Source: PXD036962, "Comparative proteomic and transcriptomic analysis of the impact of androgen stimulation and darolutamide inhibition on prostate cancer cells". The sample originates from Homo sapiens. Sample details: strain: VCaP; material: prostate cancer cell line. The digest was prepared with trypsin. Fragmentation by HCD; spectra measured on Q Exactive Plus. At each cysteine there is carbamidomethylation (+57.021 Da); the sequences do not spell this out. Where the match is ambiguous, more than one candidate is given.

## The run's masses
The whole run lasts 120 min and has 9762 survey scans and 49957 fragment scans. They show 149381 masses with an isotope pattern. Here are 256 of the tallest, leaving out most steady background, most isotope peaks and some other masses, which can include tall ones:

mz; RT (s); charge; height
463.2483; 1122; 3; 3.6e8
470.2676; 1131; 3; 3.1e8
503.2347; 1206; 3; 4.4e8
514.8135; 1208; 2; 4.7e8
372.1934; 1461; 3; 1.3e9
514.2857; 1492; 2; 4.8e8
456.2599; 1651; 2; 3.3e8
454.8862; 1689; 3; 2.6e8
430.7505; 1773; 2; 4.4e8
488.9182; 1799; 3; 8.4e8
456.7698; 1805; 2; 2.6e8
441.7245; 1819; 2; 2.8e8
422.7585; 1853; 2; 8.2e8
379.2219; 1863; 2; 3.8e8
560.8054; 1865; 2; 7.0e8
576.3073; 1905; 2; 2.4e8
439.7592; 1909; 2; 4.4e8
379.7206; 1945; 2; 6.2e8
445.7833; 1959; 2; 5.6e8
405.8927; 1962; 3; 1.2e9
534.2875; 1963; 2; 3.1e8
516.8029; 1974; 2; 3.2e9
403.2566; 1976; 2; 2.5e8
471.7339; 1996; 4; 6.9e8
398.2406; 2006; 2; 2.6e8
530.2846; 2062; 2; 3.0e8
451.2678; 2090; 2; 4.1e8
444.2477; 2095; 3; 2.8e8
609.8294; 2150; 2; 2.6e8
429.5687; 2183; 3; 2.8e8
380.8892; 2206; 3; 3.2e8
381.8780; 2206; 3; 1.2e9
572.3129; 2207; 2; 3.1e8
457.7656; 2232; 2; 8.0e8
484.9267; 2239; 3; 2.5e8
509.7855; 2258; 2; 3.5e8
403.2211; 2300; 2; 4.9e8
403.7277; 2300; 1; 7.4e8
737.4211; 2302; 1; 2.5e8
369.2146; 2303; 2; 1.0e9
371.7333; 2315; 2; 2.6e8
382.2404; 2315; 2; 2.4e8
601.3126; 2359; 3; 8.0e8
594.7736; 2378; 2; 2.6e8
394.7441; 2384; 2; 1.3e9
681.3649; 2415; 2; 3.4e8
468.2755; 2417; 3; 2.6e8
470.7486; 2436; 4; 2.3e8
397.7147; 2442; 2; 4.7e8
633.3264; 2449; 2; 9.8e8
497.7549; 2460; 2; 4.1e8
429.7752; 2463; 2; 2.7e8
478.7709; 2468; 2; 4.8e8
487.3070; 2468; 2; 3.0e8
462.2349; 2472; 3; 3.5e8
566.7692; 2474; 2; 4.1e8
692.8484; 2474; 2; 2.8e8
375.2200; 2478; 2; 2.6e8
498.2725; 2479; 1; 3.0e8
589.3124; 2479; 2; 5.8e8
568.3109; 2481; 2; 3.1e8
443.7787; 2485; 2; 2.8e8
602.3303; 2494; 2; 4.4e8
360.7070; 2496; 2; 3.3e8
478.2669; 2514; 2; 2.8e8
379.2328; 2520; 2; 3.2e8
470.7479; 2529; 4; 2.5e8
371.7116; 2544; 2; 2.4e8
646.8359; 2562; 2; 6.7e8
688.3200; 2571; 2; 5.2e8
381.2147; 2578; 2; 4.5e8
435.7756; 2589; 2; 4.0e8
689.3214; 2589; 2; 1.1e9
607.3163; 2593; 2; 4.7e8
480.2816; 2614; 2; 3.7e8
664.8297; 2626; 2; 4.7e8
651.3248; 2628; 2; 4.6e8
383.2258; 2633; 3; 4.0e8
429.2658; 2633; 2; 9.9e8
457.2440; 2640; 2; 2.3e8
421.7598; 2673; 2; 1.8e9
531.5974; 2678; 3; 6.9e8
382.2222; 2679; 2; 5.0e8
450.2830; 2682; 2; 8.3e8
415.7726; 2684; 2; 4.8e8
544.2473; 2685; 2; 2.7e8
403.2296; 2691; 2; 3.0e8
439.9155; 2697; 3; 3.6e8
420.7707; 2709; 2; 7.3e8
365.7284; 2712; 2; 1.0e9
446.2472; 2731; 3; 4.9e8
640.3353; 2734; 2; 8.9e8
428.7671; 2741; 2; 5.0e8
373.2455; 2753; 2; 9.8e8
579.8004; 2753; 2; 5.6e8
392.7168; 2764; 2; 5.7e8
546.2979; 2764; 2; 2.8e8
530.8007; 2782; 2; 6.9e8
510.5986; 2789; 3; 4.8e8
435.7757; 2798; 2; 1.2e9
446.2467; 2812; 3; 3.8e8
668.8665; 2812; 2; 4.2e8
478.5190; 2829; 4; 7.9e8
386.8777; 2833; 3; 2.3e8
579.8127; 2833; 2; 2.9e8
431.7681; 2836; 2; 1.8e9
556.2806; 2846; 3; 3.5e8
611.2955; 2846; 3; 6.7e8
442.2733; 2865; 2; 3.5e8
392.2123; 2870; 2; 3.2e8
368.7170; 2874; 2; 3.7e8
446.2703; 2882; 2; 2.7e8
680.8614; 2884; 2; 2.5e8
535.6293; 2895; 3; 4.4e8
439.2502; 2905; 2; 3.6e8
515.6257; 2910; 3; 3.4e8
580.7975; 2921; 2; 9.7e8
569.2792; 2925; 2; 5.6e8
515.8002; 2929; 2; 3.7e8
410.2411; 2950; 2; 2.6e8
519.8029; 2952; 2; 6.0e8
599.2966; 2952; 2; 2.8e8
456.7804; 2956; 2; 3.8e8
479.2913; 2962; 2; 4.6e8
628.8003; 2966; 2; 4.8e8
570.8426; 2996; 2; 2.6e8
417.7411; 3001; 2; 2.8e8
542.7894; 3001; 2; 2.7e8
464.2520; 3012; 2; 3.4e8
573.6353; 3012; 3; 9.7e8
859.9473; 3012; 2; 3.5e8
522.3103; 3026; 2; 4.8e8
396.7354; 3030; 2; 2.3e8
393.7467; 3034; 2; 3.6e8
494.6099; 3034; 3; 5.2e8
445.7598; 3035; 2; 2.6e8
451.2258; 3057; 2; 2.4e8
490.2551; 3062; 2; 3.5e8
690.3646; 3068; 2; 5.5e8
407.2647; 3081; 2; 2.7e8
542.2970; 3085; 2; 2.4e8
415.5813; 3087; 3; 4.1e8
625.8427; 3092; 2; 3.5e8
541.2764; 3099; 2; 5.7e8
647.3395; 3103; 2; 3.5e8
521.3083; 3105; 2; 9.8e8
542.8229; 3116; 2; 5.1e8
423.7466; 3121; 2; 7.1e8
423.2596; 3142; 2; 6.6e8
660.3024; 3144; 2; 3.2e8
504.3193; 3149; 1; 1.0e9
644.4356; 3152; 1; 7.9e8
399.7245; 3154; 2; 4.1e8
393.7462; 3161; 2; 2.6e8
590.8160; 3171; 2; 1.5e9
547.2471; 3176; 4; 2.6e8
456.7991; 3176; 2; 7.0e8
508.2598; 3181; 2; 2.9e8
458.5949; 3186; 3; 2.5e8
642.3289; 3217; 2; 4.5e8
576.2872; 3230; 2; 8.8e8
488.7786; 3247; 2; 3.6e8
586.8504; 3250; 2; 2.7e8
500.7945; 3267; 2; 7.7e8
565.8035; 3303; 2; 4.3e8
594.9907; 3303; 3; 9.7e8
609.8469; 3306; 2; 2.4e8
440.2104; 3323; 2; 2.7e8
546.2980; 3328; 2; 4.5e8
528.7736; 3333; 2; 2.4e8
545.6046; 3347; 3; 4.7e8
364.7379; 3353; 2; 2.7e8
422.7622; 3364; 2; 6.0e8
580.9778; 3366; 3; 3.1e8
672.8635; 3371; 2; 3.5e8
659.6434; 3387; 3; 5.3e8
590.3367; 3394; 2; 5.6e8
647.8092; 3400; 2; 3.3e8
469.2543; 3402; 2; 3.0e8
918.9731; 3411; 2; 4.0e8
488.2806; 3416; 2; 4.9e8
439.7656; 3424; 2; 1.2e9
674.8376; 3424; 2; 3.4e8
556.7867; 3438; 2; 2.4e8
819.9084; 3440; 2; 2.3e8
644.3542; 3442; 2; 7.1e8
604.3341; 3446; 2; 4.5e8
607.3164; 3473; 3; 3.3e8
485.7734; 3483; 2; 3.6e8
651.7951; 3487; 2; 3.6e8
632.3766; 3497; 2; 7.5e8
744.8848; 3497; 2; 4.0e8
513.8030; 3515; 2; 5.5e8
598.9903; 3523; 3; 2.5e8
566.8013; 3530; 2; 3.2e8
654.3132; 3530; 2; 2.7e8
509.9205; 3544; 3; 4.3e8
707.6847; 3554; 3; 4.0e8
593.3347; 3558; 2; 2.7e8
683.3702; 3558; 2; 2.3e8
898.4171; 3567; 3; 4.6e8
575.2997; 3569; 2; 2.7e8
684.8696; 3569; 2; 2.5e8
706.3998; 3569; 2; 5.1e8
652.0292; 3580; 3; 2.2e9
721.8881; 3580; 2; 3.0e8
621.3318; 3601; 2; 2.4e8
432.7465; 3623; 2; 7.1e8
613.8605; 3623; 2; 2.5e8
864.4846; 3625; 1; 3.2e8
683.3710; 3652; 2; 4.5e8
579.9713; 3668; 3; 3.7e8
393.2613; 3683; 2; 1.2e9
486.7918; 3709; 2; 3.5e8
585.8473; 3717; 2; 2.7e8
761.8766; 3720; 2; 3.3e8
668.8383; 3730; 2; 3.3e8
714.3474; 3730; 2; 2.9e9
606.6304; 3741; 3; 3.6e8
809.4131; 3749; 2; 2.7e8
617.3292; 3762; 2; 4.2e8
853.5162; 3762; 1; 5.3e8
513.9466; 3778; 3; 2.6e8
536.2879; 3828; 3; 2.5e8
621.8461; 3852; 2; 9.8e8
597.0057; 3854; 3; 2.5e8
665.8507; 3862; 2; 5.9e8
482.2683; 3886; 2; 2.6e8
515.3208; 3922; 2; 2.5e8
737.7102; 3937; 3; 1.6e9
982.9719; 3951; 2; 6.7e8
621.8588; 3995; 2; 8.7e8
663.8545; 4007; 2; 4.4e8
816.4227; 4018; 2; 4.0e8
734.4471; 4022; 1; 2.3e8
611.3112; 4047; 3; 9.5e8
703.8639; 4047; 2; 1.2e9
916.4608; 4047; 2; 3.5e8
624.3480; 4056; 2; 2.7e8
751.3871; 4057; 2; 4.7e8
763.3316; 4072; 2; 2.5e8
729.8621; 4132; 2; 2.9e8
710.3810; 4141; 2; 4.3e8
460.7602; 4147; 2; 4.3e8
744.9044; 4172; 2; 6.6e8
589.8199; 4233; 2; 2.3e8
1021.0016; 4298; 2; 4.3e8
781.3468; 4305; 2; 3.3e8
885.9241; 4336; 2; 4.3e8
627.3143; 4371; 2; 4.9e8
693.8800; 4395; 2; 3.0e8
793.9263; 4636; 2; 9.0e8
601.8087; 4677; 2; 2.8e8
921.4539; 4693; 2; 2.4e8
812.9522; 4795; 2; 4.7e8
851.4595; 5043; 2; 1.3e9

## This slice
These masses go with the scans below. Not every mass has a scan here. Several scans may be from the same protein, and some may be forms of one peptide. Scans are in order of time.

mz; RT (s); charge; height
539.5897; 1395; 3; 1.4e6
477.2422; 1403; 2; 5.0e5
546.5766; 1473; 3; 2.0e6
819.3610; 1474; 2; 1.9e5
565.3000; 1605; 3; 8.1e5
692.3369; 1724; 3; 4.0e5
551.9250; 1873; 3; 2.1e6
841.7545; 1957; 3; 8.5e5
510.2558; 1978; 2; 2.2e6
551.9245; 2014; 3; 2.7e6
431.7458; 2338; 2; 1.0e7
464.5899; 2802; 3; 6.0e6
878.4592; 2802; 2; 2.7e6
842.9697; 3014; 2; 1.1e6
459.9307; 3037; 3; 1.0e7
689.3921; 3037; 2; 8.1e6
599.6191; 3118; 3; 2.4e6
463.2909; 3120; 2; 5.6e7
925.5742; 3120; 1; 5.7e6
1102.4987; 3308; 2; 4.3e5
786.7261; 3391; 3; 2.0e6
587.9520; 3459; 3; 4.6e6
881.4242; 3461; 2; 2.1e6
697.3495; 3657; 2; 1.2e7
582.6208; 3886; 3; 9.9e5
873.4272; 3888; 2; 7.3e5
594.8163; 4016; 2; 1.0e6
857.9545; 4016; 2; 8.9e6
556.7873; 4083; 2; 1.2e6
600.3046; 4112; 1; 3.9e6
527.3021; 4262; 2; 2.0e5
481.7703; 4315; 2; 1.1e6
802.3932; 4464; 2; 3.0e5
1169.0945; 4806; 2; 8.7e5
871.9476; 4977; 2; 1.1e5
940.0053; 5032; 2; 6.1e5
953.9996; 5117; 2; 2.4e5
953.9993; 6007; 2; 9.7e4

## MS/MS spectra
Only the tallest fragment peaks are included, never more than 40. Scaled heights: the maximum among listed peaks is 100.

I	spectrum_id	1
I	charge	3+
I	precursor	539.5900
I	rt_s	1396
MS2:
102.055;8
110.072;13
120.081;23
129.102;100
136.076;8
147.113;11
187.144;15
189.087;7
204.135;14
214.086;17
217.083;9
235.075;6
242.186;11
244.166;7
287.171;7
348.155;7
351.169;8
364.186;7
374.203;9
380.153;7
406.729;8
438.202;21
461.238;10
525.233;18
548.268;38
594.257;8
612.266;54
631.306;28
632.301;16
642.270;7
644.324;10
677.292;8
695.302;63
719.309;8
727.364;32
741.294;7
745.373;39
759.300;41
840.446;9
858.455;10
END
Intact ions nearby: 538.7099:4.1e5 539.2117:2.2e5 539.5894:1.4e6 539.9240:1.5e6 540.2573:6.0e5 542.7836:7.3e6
Peak labels:
- 147.113: y1
- 204.135: y2
- 351.169: y3
- 438.202: y4
- 525.233: y5
- 612.266: y6
- 759.300: y7
- 380.153: y7++
- 242.186: b2
- 644.324: b6
- 745.373: b7
- 858.455: b8
- 129.102: y1-H2O
- 287.171: y3-CH4SO
- 374.203: y4-CH4SO
- 461.238: y5-CH4SO
- 548.268: y6-CH4SO
- 594.257: y6-H2O
- 695.302: y7-CH4SO
- 741.294: y7-H2O
- 348.155: y7-CH4SO++
- 727.364: b7-H2O
- 364.186: b7-H2O++
- 840.446: b8-H2O
- 189.087: SE-CO internal
- 217.083: SE internal
- 235.075: M(ox)S internal
- 102.055: immonium E
ID: LKSEGETIM(ox)SSSM(ox)GK (confidence 99%)

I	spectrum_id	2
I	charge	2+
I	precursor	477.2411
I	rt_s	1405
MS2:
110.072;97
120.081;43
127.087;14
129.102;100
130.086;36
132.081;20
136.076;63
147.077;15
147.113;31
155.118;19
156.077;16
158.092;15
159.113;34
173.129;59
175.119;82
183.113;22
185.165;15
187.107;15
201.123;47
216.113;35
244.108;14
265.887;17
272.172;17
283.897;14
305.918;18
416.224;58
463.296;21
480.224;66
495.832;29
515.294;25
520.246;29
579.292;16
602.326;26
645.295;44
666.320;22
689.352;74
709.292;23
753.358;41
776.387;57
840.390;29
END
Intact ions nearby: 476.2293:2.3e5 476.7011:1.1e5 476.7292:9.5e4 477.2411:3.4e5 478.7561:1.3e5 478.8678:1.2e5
Peak labels:
- 175.119: y1
- 480.224: y4
- 579.292: y5
- 666.320: y6
- 753.358: y7
- 840.390: y8
- 201.123: b2
- 158.092: y1-NH3
- 416.224: y4-CH4SO
- 515.294: y5-CH4SO
- 602.326: y6-CH4SO
- 776.387: y8-CH4SO
- 183.113: b2-H2O
- 173.129: a2
ID: LSSSVSAM(ox)R (confidence 99%)

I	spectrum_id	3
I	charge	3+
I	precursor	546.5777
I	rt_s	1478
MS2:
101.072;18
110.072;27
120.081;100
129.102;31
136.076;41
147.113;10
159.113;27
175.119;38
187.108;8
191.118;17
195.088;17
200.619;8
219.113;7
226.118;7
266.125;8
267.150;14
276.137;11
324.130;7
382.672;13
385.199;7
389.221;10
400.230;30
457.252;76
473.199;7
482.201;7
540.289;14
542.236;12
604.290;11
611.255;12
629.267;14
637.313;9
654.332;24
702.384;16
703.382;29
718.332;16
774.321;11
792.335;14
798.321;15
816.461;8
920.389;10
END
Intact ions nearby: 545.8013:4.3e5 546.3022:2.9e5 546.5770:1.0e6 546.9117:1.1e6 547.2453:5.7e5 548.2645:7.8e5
Peak labels:
- 175.119: y1
- 400.230: y3
- 200.619: y3++
- 457.252: y4
- 604.290: y5
- 718.332: y6
- 219.113: b2
- 276.137: b3
- 542.236: b5
- 629.267: b6
- 792.335: b7
- 920.389: b8
- 540.289: y5-CH4SO
- 654.332: y6-CH4SO
- 611.255: b6-H2O
- 774.321: b7-H2O
- 191.118: a2
- 195.088: GH internal
- 226.118: PQ internal
- 266.125: AGH internal
- 324.130: GHE internal
- 101.072: immonium Q
- 110.072: immonium H
- 120.081: immonium F
- 136.076: immonium Y
ID: FAGHESYQNM(ox)GPQR (confidence 99%)

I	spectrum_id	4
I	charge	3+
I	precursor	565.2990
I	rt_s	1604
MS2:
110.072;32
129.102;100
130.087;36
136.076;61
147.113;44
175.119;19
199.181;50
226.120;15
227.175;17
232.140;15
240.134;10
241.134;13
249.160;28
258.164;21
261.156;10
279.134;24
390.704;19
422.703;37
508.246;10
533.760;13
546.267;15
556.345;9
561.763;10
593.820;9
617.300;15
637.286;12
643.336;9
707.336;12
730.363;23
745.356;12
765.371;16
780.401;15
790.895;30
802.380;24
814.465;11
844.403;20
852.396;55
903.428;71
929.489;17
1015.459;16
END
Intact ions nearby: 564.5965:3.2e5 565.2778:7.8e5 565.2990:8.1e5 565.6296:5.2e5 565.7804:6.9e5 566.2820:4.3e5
Peak labels: none made
ID: unidentified

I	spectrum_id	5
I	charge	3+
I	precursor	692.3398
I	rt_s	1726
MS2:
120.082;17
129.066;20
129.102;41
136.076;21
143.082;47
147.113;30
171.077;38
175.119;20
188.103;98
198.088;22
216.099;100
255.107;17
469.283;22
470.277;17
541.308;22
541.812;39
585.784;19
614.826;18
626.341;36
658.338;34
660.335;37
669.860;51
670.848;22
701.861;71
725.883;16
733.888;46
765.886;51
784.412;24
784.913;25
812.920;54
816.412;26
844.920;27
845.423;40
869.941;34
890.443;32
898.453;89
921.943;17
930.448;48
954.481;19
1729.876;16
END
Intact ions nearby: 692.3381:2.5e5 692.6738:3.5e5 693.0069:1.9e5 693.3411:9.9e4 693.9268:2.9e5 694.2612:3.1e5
Peak labels:
- 175.119: y1
- 470.277: y4
- 469.283: y8++
- 541.308: y10++
- 614.826: y11++
- 658.338: y12++
- 701.861: y13++
- 765.886: y14++
- 816.412: y15++
- 844.920: y16++
- 930.448: y18++
- 216.099: b2
- 626.341: y12-CH4SO++
- 669.860: y13-CH4SO++
- 733.888: y14-CH4SO++
- 784.412: y15-CH4SO++
- 812.920: y16-CH4SO++
- 898.453: y18-CH4SO++
- 921.943: y18-NH3++
- 198.088: b2-H2O
- 255.107: b3-H2O
- 188.103: a2
- 784.913: y15-CH4SO++ M+1
- 845.423: y16++ M+1
ID: NTGNGTQSSM(ox)GSPLTRPTPR (confidence 99%)

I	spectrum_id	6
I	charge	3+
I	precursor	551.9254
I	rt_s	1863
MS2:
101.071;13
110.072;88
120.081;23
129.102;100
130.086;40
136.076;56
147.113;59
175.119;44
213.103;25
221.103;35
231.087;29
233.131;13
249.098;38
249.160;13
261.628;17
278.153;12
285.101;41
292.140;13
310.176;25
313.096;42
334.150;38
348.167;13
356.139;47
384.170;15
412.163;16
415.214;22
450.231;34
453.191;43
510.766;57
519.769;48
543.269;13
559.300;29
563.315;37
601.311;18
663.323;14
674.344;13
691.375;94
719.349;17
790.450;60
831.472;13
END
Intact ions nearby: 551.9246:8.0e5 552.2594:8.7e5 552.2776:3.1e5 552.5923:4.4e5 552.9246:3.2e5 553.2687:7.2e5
Peak labels:
- 147.113: y1
- 278.153: y2
- 415.214: y3
- 601.311: y5
- 285.101: b2
- 356.139: b3
- 453.191: b4
- 663.323: b6
- 129.102: y1-H2O
- 130.086: y1-NH3
- 221.103: b2-CH4SO
- 292.140: b3-CH4SO
- 110.072: immonium H
ID: M(ox)HAPPINM(ox)ESVHMK (confidence 99%)

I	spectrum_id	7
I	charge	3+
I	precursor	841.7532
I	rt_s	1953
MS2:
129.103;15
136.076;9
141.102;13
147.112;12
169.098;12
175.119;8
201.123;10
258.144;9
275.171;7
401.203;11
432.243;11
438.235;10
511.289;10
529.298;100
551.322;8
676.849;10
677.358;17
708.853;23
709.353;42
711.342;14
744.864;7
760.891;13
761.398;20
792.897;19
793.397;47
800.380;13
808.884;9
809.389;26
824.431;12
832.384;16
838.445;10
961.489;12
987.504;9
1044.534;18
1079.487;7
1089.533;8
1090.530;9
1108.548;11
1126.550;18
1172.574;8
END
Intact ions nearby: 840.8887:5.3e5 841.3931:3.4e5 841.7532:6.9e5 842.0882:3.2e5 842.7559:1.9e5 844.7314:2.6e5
Peak labels:
- 147.112: y1
- 432.243: y4
- 529.298: y5
- 987.504: y11
- 1044.534: y12
- 1172.574: y14
- 838.445: b10
- 1126.550: b14
- 129.103: y1-H2O
- 511.289: y5-H2O
- 1108.548: b14-H2O
- 258.144: SGL internal
ID: KTGSPGGPGVSGGSPAGGAGGGSSGLPPSTK (confidence 90%)

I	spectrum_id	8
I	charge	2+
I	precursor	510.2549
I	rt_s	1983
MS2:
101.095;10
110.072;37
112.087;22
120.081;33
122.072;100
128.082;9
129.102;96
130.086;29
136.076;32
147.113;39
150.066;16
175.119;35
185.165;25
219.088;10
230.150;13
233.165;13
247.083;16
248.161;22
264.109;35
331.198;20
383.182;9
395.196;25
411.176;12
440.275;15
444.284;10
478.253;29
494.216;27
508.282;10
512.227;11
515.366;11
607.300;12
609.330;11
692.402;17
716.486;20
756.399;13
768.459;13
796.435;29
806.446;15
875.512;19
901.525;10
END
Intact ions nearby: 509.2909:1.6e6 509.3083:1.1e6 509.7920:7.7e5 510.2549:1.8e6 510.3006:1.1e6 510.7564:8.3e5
Peak labels:
- 147.113: y1
- 248.161: y2
- 395.196: y3
- 508.282: y4
- 512.227: b4
- 129.102: y1-H2O
- 130.086: y1-NH3
- 230.150: y2-H2O
- 331.198: y3-CH4SO
- 444.284: y4-CH4SO
- 494.216: b4-H2O
- 607.300: b5-H2O
- 478.253: p-CH4SO++
- 110.072: immonium H
ID: KMDHLM(ox)TK (confidence 99%)

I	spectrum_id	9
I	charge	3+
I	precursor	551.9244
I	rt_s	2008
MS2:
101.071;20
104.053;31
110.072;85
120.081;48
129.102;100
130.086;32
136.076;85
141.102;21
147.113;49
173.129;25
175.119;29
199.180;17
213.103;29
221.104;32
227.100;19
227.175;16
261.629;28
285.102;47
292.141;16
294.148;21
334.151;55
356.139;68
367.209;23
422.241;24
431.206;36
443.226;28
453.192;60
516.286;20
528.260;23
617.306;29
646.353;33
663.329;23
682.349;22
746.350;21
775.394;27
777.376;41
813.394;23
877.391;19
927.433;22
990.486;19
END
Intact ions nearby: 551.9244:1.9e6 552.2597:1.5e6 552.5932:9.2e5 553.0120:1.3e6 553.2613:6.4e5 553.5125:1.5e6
Same precursor as scan 6, but 2 min later. A modification may sit on another residue here, which would move the fragments between the two sites. Shared peaks include that scan's b2, b3, b4, b6 and y1.
Peak labels:
- 147.113: y1
- 294.148: y2
- 431.206: y3
- 617.306: y5
- 746.350: y6
- 877.391: y7
- 285.102: b2
- 356.139: b3
- 453.192: b4
- 227.100: b4++
- 663.329: b6
- 777.376: b7
- 129.102: y1-H2O
- 130.086: y1-NH3
- 367.209: y3-CH4SO
- 682.349: y6-CH4SO
- 813.394: y7-CH4SO
- 927.433: y8-CH4SO
- 221.104: b2-CH4SO
- 292.141: b3-CH4SO
- 422.241: PPIN internal
- 104.053: immonium M
- 110.072: immonium H
ID: M(ox)HAPPINMESVHM(ox)K (confidence 99%)

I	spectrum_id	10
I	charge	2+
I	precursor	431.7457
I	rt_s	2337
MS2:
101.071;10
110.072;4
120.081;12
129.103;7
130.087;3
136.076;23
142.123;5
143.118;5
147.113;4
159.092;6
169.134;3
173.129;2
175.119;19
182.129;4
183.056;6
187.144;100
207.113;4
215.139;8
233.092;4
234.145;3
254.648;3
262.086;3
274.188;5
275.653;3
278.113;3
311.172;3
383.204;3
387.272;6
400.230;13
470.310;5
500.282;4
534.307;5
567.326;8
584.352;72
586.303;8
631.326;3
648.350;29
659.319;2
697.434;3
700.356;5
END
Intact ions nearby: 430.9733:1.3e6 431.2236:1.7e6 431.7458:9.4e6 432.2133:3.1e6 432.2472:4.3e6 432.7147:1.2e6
Peak labels:
- 175.119: y1
- 274.188: y2
- 387.272: y3
- 534.307: y4
- 648.350: y5
- 215.139: b2
- 470.310: y4-CH4SO
- 584.352: y5-CH4SO
- 631.326: y5-NH3
- 697.434: y6-CH4SO
- 311.172: b3-H2O
- 187.144: a2
- 262.086: NM(ox) internal
ID: TINM(ox)LVR (confidence 99%)

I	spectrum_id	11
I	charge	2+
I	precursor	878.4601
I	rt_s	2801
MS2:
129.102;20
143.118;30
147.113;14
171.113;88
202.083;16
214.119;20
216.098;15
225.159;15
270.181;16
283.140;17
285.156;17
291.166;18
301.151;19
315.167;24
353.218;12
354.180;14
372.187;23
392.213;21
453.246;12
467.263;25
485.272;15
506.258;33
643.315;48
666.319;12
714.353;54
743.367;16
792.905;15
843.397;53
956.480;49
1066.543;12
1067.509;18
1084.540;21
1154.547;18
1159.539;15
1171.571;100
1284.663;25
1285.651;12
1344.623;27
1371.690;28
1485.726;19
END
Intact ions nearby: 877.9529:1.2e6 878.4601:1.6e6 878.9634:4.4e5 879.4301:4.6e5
Peak labels:
- 147.113: y1
- 291.166: y3
- 392.213: y4
- 506.258: y5
- 643.315: y6
- 714.353: y7
- 843.397: y8
- 956.480: y9
- 1084.540: y10
- 1171.571: y11
- 1284.663: y12
- 1371.690: y13
- 1485.726: y14
- 743.367: y14++
- 792.905: y15++
- 171.113: b2
- 270.181: b3
- 129.102: y1-H2O
- 1067.509: y10-NH3
- 1154.547: y11-NH3
- 453.246: b5-H2O
- 143.118: a2
- 202.083: NS internal
- 214.119: VN internal
- 216.098: SQ internal
- 283.140: VNS-H2O internal
- 285.156: AVN internal
- 301.151: VNS internal
- 315.167: NSL internal
- 372.187: AVNS internal
ID: VAVNSLSQLEAHNTGSK isolated at M+1 (confidence 99%)

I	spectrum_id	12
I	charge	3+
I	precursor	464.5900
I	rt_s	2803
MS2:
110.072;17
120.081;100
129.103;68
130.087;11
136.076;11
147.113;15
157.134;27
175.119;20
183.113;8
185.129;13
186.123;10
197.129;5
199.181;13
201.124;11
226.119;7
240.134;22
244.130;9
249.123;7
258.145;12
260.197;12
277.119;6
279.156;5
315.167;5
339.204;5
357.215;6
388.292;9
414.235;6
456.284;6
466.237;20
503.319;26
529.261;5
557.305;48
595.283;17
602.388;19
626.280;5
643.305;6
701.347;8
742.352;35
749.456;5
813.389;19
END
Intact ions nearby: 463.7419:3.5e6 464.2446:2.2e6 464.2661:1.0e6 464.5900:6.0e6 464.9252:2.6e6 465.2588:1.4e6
Peak labels:
- 147.113: y1
- 260.197: y2
- 388.292: y3
- 503.319: y4
- 602.388: y5
- 749.456: y6
- 186.123: b2
- 315.167: b3
- 414.235: b4
- 529.261: b5
- 643.305: b6
- 129.103: y1-H2O
- 130.087: y1-NH3
- 626.280: b6-NH3
- 339.204: KEV-H2O internal
- 357.215: KEV internal
- 456.284: VDKL internal
- 120.081: immonium F
ID: GKEVDNFVDKLK (confidence 99%)
Further peaks fit a co-eluting peptide: LAFEYQR, 2+, precursor 463.74. Ions: y1 175.119, b2 185.129, y3 466.237, y4 595.283, y5 742.352, y6 813.389

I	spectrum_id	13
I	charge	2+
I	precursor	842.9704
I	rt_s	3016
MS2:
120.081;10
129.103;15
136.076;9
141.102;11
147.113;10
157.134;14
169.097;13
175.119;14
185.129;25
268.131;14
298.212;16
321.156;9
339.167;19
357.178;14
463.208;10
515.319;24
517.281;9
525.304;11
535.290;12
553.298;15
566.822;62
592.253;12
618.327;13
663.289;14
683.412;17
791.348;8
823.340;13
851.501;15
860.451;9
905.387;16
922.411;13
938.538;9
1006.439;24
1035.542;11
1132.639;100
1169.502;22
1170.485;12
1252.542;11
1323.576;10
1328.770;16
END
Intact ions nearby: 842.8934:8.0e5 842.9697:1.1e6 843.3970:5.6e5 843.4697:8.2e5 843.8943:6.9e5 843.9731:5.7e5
Peak labels:
- 147.113: y1
- 515.319: y5
- 683.412: y7
- 851.501: y9
- 938.538: y10
- 1132.639: y12
- 566.822: y12++
- 1328.770: y14
- 169.097: b2
- 357.178: b4
- 553.298: b6
- 129.103: y1-H2O
- 339.167: b4-H2O
- 535.290: b6-H2O
- 141.102: a2
- 525.304: a6
ID: APSTPVPPSPAPAPGLTK (confidence 90%)
Further peaks fit a co-eluting peptide: ALLAM(ox)YTNQAEQCR, 2+, precursor 842.89. Ions: y1 175.119, b2 185.129, b3 298.212, y3 463.208, y4 592.253, y5 663.289, y6 791.348, y7 905.387, y8 1006.439, y9 1169.502

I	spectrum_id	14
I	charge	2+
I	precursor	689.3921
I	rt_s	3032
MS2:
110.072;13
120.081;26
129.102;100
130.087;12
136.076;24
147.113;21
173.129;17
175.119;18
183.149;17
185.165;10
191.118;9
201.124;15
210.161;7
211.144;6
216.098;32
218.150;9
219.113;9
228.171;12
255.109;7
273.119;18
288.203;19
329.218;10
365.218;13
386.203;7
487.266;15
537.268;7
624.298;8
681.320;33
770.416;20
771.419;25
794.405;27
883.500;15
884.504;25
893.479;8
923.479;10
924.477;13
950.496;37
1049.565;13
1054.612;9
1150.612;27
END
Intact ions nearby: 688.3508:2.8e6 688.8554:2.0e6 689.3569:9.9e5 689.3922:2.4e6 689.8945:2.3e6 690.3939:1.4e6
Peak labels:
- 147.113: y1
- 218.150: y2
- 365.218: y3
- 537.268: y5
- 624.298: y6
- 681.320: y7
- 794.405: y8
- 893.479: y9
- 950.496: y10
- 1049.565: y11
- 1150.612: y12
- 228.171: b2
- 329.218: b3
- 129.102: y1-H2O
- 130.087: y1-NH3
- 201.124: y2-NH3
- 210.161: b2-H2O
- 211.144: b2-NH3
- 191.118: FA-CO internal
- 219.113: FA internal
- 120.081: immonium F
ID: KVTVGVIGSGDFAK (confidence 99%)

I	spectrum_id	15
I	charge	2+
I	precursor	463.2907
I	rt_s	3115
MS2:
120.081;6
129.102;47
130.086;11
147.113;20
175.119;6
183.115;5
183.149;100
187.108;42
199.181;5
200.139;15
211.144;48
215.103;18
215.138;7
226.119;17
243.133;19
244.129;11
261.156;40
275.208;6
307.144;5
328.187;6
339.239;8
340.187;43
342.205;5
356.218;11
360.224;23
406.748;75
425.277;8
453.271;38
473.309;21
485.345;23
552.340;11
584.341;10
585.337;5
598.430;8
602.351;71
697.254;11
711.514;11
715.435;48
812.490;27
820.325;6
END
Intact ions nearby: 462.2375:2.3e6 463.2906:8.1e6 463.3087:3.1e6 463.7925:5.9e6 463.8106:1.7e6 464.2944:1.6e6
Peak labels:
- 147.113: y1
- 261.156: y2
- 360.224: y3
- 473.309: y4
- 602.351: y5
- 715.435: y6
- 812.490: y7
- 406.748: y7++
- 211.144: b2
- 453.271: b4
- 129.102: y1-H2O
- 130.086: y1-NH3
- 244.129: y2-NH3
- 584.341: y5-H2O
- 183.149: a2
- 425.277: a4
- 215.138: IE-CO internal
- 243.133: IE internal
- 340.187: PIE internal
- 342.205: EIV internal
- 356.218: IEI internal
- 552.340: PIEIV internal
ID: IPIEIVNK (confidence 99%)

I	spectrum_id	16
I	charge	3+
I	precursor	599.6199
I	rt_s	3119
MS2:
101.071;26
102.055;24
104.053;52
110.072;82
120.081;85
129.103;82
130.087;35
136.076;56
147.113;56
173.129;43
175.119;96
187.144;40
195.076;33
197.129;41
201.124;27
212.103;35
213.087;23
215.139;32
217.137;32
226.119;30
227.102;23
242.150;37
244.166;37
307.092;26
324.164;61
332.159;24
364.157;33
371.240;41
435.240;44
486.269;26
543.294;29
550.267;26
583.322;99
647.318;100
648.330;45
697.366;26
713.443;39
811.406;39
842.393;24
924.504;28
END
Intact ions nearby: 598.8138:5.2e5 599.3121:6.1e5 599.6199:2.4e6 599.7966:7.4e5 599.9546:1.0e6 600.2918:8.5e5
Peak labels:
- 175.119: y1
- 435.240: y3
- 550.267: y4
- 647.318: y5
- 324.164: y5++
- 212.103: b2
- 371.240: y3-CH4SO
- 486.269: y4-CH4SO
- 583.322: y5-CH4SO
- 697.366: y6-CH4SO
- 811.406: y7-CH4SO
- 195.076: b2-NH3
- 102.055: immonium E
- 104.053: immonium M
- 110.072: immonium H
ID: NPEISHMLNNPDIM(ox)R (confidence 90%)

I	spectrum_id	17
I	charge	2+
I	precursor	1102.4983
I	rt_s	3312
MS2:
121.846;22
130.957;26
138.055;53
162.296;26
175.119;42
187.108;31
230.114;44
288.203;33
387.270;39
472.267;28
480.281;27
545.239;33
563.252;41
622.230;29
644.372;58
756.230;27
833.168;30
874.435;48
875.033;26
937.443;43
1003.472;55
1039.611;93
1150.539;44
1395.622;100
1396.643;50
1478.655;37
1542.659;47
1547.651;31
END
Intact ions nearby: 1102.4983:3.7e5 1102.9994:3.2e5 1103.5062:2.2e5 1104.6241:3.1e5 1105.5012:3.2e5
Peak labels:
- 175.119: y1
- 288.203: y2
- 387.270: y3
- 644.372: y5
- 874.435: y7
- 1003.472: y8
- 1150.539: y9
- 1395.622: y12
- 1542.659: y13
- 187.108: b2
- 563.252: b5
- 545.239: b5-H2O
- 230.114: TQ internal
ID: SVTQM(ox)VM(ox)GSTFEDDQEVIR (confidence 99%)

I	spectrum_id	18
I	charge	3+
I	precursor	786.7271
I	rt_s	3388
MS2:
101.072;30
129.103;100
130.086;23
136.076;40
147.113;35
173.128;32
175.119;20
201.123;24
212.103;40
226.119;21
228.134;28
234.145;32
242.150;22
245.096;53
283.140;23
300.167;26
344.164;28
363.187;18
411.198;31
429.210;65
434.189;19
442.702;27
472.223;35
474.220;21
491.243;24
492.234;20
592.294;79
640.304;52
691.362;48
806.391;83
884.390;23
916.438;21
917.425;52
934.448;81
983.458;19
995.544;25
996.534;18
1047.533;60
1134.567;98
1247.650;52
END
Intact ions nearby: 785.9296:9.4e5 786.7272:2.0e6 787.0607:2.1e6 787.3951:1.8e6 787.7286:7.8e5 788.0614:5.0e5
Peak labels:
- 147.113: y1
- 234.145: y2
- 363.187: y3
- 491.243: y4
- 592.294: y5
- 691.362: y6
- 806.391: y7
- 934.448: y8
- 1047.533: y9
- 1134.567: y10
- 1247.650: y11
- 300.167: b3
- 429.210: b4
- 640.304: b6
- 884.390: b8
- 442.702: b8++
- 983.458: b9
- 492.234: b9++
- 129.103: y1-H2O
- 130.086: y1-NH3
- 474.220: y4-NH3
- 916.438: y8-H2O
- 917.425: y8-NH3
- 283.140: b3-NH3
- 411.198: b4-H2O
- 434.189: b8-NH3++
- 173.128: LS-CO internal
- 201.123: LS internal
- 212.103: PN internal
- 228.134: VQ internal
- 242.150: QL internal
- 245.096: PM(ox) internal
- 344.164: PM(ox)V internal
- 472.223: PM(ox)VQ internal
- 101.072: immonium Q
ID: GNKEPNPM(ox)VQLSIQDVTQESK (confidence 99%)

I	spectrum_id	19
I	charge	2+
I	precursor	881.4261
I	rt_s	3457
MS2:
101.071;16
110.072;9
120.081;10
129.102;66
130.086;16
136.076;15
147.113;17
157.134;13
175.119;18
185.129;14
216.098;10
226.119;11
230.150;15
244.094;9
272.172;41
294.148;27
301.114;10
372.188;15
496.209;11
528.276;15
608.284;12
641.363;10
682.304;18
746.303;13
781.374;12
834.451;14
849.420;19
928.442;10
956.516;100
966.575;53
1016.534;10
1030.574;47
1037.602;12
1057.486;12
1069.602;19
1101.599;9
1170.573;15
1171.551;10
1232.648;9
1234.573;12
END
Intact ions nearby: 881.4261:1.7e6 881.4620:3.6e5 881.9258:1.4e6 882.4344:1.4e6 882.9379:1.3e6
Peak labels:
- 147.113: y1
- 294.148: y2
- 496.209: y4
- 746.303: y6
- 1234.573: y10
- 372.188: b3
- 528.276: b5
- 641.363: b6
- 1016.534: b9
- 129.102: y1-H2O
- 130.086: y1-NH3
- 230.150: y2-CH4SO
- 682.304: y6-CH4SO
- 781.374: y7-CH4SO
- 928.442: y8-CH4SO
- 1057.486: y9-CH4SO
- 1170.573: y10-CH4SO
- 226.119: b2-NH3
- 849.420: p-CH4SO++
- 301.114: NEG internal
- 120.081: immonium F
- 136.076: immonium Y
ID: KNEGVIEFVSYSDM(ox)K (confidence 99%)

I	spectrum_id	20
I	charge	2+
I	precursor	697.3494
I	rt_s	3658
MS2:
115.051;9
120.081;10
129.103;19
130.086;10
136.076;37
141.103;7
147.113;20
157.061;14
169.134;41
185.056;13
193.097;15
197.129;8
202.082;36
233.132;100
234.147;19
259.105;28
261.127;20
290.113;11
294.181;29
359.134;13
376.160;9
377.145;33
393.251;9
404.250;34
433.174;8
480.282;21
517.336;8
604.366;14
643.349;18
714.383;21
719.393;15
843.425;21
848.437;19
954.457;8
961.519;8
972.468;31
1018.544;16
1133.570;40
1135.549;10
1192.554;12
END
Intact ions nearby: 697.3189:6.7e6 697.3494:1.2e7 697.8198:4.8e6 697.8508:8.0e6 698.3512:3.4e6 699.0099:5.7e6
Peak labels:
- 147.113: y1
- 234.147: y2
- 404.250: y4
- 517.336: y5
- 604.366: y6
- 719.393: y7
- 848.437: y8
- 961.519: y9
- 1018.544: y10
- 1133.570: y11
- 261.127: b2
- 433.174: b4
- 129.103: y1-H2O
- 130.086: y1-NH3
- 197.129: b2-CH4SO
- 233.132: a2
ID: M(ox)LN(deam)GLEDSIGLSK (confidence 99%)

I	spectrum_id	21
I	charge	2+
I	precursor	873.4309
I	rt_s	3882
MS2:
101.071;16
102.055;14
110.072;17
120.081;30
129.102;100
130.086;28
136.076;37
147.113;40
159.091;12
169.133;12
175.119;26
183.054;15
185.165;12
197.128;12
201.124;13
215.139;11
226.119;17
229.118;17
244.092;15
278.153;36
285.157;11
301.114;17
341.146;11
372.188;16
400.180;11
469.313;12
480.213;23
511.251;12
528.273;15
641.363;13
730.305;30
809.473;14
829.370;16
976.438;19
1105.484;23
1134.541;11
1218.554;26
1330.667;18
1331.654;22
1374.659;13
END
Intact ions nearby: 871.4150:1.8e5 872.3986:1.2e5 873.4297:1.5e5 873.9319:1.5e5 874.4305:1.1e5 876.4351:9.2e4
Against scan 19, the neutral mass is about 15.99 Da lighter. Recurring here: that scan's b3, b5, b6 and y1. Moved by the same mass: that scan's y2 to 278.153, y4 to 480.213, y6 to 730.305.
Peak labels:
- 147.113: y1
- 278.153: y2
- 480.213: y4
- 730.305: y6
- 829.370: y7
- 976.438: y8
- 1105.484: y9
- 1218.554: y10
- 1374.659: y12
- 372.188: b3
- 528.273: b5
- 641.363: b6
- 129.102: y1-H2O
- 130.086: y1-NH3
- 226.119: b2-NH3
- 511.251: b5-NH3
- 244.092: NE internal
- 301.114: NEG internal
- 400.180: NEGV internal
- 102.055: immonium E
- 120.081: immonium F
- 136.076: immonium Y
ID: KNEGVIEFVSYSDMK (confidence 99%)

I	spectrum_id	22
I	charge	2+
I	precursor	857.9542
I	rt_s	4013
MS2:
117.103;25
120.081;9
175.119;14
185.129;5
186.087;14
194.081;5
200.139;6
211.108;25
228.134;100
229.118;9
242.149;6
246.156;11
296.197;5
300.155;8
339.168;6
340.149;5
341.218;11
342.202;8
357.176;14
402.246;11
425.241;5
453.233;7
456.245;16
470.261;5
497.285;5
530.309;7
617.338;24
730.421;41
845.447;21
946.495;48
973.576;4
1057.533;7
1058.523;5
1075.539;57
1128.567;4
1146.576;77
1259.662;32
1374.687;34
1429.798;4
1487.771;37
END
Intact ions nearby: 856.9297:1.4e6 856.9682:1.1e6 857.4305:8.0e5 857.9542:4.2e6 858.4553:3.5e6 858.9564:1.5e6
Peak labels:
- 175.119: y1
- 246.156: y2
- 402.246: y4
- 530.309: y5
- 617.338: y6
- 730.421: y7
- 845.447: y8
- 946.495: y9
- 1075.539: y10
- 1146.576: y11
- 1259.662: y12
- 1374.687: y13
- 1487.771: y14
- 228.134: b2
- 341.218: b3
- 456.245: b4
- 1057.533: y10-H2O
- 1128.567: y11-H2O
- 211.108: b2-NH3
- 200.139: a2
- 185.129: LA internal
- 186.087: QG internal
- 229.118: LD internal
- 242.149: QL internal
- 300.155: DLA internal
- 342.202: LDL internal
- 357.176: QLD internal
- 470.261: QLDL internal
ID: VQLDLAETDLSQGVAR (confidence 99%)

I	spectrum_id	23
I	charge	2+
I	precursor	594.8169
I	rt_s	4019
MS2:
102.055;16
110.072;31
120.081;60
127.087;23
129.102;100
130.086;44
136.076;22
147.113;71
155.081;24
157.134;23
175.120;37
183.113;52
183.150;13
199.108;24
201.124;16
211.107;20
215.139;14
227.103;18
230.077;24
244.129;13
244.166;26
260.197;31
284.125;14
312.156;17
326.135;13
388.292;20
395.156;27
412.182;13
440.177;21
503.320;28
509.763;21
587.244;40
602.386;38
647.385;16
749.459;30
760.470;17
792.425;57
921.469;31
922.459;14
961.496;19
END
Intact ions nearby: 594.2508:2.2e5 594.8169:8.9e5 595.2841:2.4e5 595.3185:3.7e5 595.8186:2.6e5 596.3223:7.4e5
Peak labels:
- 147.113: y1
- 260.197: y2
- 388.292: y3
- 503.320: y4
- 602.386: y5
- 749.459: y6
- 211.107: b2
- 326.135: b3
- 440.177: b4
- 587.244: b5
- 129.102: y1-H2O
- 130.086: y1-NH3
- 961.496: y8-NH3
- 183.113: a2
- 412.182: a4
- 230.077: DN internal
- 244.129: DK internal
- 120.081: immonium F
ID: E(-h2o)VDNFVDKLK (confidence 45%); alternatively EVD(-h2o)NFVDKLK (confidence 40%); alternatively another sequence or form (confidence 15%)
These differ only in where the modification sits.

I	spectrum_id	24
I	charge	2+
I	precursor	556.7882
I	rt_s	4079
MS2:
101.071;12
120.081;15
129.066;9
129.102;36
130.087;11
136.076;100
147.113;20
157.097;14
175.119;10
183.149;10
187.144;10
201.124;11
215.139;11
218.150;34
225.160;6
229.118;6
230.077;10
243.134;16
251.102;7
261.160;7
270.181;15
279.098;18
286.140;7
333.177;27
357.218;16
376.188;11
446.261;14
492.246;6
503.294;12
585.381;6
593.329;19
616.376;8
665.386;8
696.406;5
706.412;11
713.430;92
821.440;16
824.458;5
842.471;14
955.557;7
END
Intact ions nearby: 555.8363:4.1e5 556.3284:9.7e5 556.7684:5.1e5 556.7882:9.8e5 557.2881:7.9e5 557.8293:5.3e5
Peak labels:
- 147.113: y1
- 218.150: y2
- 333.177: y3
- 446.261: y4
- 593.329: y5
- 706.412: y6
- 821.440: y7
- 129.066: b2
- 129.102: y1-H2O
- 130.087: y1-NH3
- 201.124: y2-NH3
- 101.071: a2
- 229.118: DI internal
- 251.102: YD-CO internal
- 261.160: IF internal
- 279.098: YD internal
- 376.188: DIF internal
- 120.081: immonium F
- 136.076: immonium Y
ID: GAYDIFLN(deam)AK (confidence 99%)

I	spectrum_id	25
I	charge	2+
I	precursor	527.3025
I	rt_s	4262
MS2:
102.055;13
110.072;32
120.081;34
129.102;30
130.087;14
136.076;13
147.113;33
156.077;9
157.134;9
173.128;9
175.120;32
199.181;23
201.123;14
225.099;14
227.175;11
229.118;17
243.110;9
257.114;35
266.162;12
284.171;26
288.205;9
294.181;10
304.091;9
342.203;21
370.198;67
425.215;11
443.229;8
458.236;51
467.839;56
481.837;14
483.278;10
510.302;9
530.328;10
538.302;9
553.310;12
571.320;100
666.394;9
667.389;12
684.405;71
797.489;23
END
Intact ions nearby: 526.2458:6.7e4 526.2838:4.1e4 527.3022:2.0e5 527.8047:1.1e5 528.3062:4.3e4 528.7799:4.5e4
Peak labels:
- 147.113: y1
- 284.171: y2
- 458.236: y4
- 571.320: y5
- 684.405: y6
- 797.489: y7
- 257.114: b2
- 370.198: b3
- 483.278: b4
- 129.102: y1-H2O
- 130.087: y1-NH3
- 266.162: y2-H2O
- 553.310: y5-H2O
- 666.394: y6-H2O
- 229.118: a2
- 342.203: a3
- 173.128: LS-CO internal
- 199.181: IL-CO internal
- 201.123: LS internal
- 225.099: SH internal
- 227.175: IL internal
- 425.215: LSSH internal
- 110.072: immonium H
ID: (fo)-DILILSSHK (confidence 90%)

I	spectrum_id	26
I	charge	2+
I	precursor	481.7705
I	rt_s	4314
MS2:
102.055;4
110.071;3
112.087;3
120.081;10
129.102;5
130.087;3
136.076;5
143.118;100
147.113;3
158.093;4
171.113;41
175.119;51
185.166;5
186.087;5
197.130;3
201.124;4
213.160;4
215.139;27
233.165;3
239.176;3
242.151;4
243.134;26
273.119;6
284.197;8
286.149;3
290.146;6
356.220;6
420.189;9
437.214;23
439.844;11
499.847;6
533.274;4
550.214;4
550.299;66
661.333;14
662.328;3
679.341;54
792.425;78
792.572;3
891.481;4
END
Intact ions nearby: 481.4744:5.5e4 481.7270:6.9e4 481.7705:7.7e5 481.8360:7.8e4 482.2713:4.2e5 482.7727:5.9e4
Peak labels:
- 175.119: y1
- 290.146: y2
- 437.214: y3
- 550.299: y4
- 679.341: y5
- 792.425: y6
- 171.113: b2
- 284.197: b3
- 158.093: y1-NH3
- 273.119: y2-NH3
- 420.189: y3-NH3
- 533.274: y4-NH3
- 661.333: y5-H2O
- 143.118: a2
- 185.166: VL-CO internal
- 213.160: VL internal
- 215.139: LE-CO internal
- 243.134: LE internal
- 356.220: LEL internal
- 102.055: immonium E
- 112.087: immonium R-NH3
- 120.081: immonium F
ID: AVLELFDR (confidence 99%)

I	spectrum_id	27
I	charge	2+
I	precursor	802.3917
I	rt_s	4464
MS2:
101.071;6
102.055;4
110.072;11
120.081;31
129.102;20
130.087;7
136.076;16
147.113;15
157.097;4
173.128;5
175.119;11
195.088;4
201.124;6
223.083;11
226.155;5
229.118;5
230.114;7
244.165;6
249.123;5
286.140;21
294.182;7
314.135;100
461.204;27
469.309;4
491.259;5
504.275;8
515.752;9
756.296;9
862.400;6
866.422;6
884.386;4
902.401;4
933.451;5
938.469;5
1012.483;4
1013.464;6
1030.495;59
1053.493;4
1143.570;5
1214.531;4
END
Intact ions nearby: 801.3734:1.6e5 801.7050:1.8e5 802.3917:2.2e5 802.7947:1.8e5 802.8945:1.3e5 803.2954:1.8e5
Peak labels:
- 147.113: y1
- 504.275: y4
- 862.400: y7
- 933.451: y8
- 1030.495: y9
- 515.752: y9++
- 1143.570: y10
- 314.135: b3
- 461.204: b4
- 1214.531: b11
- 129.102: y1-H2O
- 130.087: y1-NH3
- 1012.483: y9-H2O
- 1013.464: y9-NH3
- 286.140: a3
- 120.081: immonium F
ID: (fo)-DAVFIPAGWDNDKK (confidence 85%); alternatively another sequence or form (confidence 15%)

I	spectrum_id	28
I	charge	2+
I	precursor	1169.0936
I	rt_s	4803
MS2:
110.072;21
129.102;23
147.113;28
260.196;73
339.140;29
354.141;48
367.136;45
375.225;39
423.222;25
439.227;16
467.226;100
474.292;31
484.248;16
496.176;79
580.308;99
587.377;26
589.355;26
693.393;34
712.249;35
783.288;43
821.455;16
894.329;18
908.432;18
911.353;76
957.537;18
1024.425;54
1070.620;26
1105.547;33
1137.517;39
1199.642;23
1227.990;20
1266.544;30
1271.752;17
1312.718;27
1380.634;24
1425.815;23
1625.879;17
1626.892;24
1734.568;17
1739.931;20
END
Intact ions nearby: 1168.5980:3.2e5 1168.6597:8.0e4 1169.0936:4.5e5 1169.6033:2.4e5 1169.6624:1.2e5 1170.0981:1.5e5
Peak labels:
- 147.113: y1
- 260.196: y2
- 375.225: y3
- 474.292: y4
- 587.377: y5
- 957.537: y8
- 1070.620: y9
- 1199.642: y10
- 1425.815: y12
- 1739.931: y15
- 367.136: b4
- 496.176: b5
- 712.249: b7
- 783.288: b8
- 911.353: b9
- 1024.425: b10
- 1137.517: b11
- 1266.544: b12
- 129.102: y1-H2O
- 894.329: b9-NH3
- 339.140: a4
- 484.248: LNQQ internal
- 110.072: immonium H
ID: N(deam)GGHETDAQILELNQQLVDLK isolated at M+1 (confidence 90%)

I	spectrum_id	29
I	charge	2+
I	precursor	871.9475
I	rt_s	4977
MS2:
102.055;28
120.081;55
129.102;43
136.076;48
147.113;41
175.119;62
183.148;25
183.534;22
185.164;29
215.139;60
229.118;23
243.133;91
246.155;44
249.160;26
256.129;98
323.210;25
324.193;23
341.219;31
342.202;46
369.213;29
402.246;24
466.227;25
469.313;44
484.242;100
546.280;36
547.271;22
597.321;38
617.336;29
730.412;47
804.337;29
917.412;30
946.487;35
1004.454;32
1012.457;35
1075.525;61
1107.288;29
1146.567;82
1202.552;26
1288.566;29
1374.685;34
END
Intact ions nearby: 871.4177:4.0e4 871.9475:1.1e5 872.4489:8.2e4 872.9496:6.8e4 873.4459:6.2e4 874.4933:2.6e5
Against scan 22, this peptide measures about 27.99 Da heavier. Shared peaks include scan 22's y2, y4, y6, y7, y9, y10, y11 and y13. Shifted by that mass: that scan's b2 to 256.129, b3 to 369.213, b4 to 484.242.
Peak labels:
- 175.119: y1
- 246.155: y2
- 402.246: y4
- 617.336: y6
- 730.412: y7
- 946.487: y9
- 1075.525: y10
- 1146.567: y11
- 1374.685: y13
- 256.129: b2
- 369.213: b3
- 484.242: b4
- 597.321: b5
- 466.227: b4-H2O
- 341.219: a3
- 229.118: LD internal
- 342.202: LDL internal
- 102.055: immonium E
ID: (fo)-VQLDLAETDLSQGVAR (confidence 90%)

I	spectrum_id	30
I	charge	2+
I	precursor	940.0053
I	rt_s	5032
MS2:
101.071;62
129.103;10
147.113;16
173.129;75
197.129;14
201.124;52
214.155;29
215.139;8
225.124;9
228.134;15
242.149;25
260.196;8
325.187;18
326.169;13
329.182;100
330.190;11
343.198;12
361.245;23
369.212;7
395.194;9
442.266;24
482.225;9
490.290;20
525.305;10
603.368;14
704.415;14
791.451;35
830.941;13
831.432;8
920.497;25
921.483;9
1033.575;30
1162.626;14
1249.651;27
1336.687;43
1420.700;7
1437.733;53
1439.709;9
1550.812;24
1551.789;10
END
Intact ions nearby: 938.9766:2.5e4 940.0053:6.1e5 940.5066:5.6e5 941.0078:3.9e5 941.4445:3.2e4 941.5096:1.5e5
Peak labels:
- 147.113: y1
- 260.196: y2
- 361.245: y3
- 490.290: y4
- 603.368: y5
- 704.415: y6
- 791.451: y7
- 920.497: y8
- 1033.575: y9
- 1162.626: y10
- 1249.651: y11
- 1336.687: y12
- 1437.733: y13
- 1550.812: y14
- 201.124: b2
- 329.182: b3
- 442.266: b4
- 129.103: y1-H2O
- 1420.700: y13-NH3
- 830.941: y15-H2O++
- 831.432: y15-NH3++
- 525.305: b5-H2O
- 173.129: a2
- 197.129: LT-H2O internal
- 214.155: QL-CO internal
- 215.139: LT internal
- 228.134: VQ internal
- 242.149: QL internal
- 325.187: QLT-H2O internal
- 343.198: QLT internal
- 101.071: immonium Q
ID: TVQLTSSELESTLETLK (confidence 99%)

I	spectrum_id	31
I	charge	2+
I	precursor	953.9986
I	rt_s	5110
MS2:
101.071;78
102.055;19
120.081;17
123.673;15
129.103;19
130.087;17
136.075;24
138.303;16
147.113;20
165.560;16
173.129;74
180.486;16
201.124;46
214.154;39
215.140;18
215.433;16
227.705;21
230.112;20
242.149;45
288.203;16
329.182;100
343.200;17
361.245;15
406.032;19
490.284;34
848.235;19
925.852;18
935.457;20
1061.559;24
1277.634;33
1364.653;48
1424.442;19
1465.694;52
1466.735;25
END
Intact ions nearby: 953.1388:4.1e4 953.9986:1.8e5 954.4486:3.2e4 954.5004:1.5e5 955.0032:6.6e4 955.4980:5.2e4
Relative to scan 30, this peptide measures about 27.99 Da heavier. Shared peaks include scan 30's b2, b3, y1, y3 and y4. Moved by the same mass: scan 30's y9 to 1061.559, y11 to 1277.634, y12 to 1364.653.
Peak labels:
- 147.113: y1
- 361.245: y3
- 490.284: y4
- 1061.559: y9
- 1277.634: y11
- 1364.653: y12
- 201.124: b2
- 329.182: b3
- 129.103: y1-H2O
- 130.087: y1-NH3
- 173.129: a2
- 214.154: QL-CO internal
- 215.140: LT internal
- 242.149: QL internal
- 101.071: immonium Q
- 102.055: immonium E
ID: TVQLTSSELES(fo)TLETLK (confidence 55%); alternatively TVQLTSSELEST(fo)LETLK (confidence 25%); alternatively another sequence or form (confidence 20%)
These differ only in where the modification sits.

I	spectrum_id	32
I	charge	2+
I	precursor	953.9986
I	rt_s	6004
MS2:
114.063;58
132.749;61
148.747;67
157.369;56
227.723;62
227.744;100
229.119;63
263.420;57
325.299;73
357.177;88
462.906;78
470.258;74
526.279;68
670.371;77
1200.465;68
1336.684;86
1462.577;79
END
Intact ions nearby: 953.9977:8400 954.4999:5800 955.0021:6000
Peak labels:
- 1336.684: y12
- 229.119: b2
- 357.177: b3
- 470.258: b4
ID: (fo)-TVQLTSSELESTLETLK (confidence 40%); alternatively another sequence or form (confidence 60%)

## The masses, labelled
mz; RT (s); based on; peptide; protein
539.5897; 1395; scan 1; LKSEGETIM(ox)SSSM(ox)GK; ARCN1
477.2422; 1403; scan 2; LSSSVSAM(ox)R; CLASP2
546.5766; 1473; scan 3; FAGHESYQNM(ox)GPQR; ZNF638
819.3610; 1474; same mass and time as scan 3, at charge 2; FAGHESYQNM(ox)GPQR; ZNF638
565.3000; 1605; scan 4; unlabelled; -
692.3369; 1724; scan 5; NTGNGTQSSM(ox)GSPLTRPTPR; CLASP2
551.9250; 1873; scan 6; M(ox)HAPPINM(ox)ESVHMK; ARCN1
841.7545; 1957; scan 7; KTGSPGGPGVSGGSPAGGAGGGSSGLPPSTK; DYNC1LI1
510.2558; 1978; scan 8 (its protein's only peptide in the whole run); KMDHLM(ox)TK; FKBP15 (rests on one peptide)
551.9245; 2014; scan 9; M(ox)HAPPINMESVHM(ox)K; ARCN1
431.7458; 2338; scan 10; TINM(ox)LVR; LSS
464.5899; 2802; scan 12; GKEVDNFVDKLK; ARCN1
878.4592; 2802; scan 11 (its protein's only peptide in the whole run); VAVNSLSQLEAHNTGSK isolated at M+1; ZNF385B (rests on one peptide)
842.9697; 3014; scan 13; APSTPVPPSPAPAPGLTK; MCRS1
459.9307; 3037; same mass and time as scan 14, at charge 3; KVTVGVIGSGDFAK; STEAP2
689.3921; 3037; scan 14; KVTVGVIGSGDFAK; STEAP2
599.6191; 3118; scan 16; NPEISHMLNNPDIM(ox)R; UBQLN1
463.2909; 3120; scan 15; IPIEIVNK; STEAP2
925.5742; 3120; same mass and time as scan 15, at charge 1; IPIEIVNK; STEAP2
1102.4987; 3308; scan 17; SVTQM(ox)VM(ox)GSTFEDDQEVIR; CYP20A1
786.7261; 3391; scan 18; GNKEPNPM(ox)VQLSIQDVTQESK; ESYT1
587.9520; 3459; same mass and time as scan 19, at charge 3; KNEGVIEFVSYSDM(ox)K; SRSF4
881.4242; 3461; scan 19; KNEGVIEFVSYSDM(ox)K; SRSF4
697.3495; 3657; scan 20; M(ox)LN(deam)GLEDSIGLSK; LRPPRC
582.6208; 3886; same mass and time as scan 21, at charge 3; KNEGVIEFVSYSDMK; SRSF4
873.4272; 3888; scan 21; KNEGVIEFVSYSDMK; SRSF4
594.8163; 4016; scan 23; E(-h2o)VDNFVDKLK (site uncertain); ARCN1
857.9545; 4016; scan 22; VQLDLAETDLSQGVAR; ESYT1
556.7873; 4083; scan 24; GAYDIFLN(deam)AK; LRPPRC
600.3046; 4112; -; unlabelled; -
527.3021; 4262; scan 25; (fo)-DILILSSHK; ZNF638
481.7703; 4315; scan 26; AVLELFDR; DCAF1
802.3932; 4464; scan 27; (fo)-DAVFIPAGWDNDKK; DYNC1LI1
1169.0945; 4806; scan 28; N(deam)GGHETDAQILELNQQLVDLK isolated at M+1; MAPRE3
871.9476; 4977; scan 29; (fo)-VQLDLAETDLSQGVAR; ESYT1
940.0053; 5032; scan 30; TVQLTSSELESTLETLK; LRPPRC
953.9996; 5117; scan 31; TVQLTSSELES(fo)TLETLK (uncertain); LRPPRC, if the peptide is right
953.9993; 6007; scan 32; (fo)-TVQLTSSELESTLETLK (only a guess); LRPPRC, if the peptide is right

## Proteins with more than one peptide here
- Scans 1, 6, 9, 12 and 23: 4 peptides of Coatomer subunit delta (ARCN1, P48444). These scans cover residues 232-256 and 264-277 of its 511 residues.
- Scans 2 and 5: 2 peptides of CLIP-associating protein 2 (CLASP2, O75122). These scans cover residues 582-590 and 881-900 of its 1294 residues.
- Scans 3 and 25: 2 peptides of Zinc finger protein 638 (ZNF638, Q14966). These scans cover residues 55-68 and 934-942 of its 1978 residues.
- Scans 7 and 27: 2 peptides of Cytoplasmic dynein 1 light intermediate chain 1 (DYNC1LI1, Q9Y6G9). These scans cover residues 319-332 and 455-485 of its 523 residues.
- Scans 14 and 15: 2 peptides of Metalloreductase STEAP2 (STEAP2, Q8NFT2). These scans cover residues 30-43 and 250-257 of its 490 residues.
- Scans 18, 22 and 29: 2 peptides of Extended synaptotagmin-1 (ESYT1, Q9BSJ8). These scans cover residues 495-515 and 1076-1091 of its 1104 residues.
- Scans 20, 24 and 30: 3 peptides of Leucine-rich PPR motif-containing protein, mitochondrial (LRPPRC, P42704). These scans cover residues 656-672, 1050-1059 and 1164-1176 of its 1394 residues. Scans 31 and 32 may belong here too.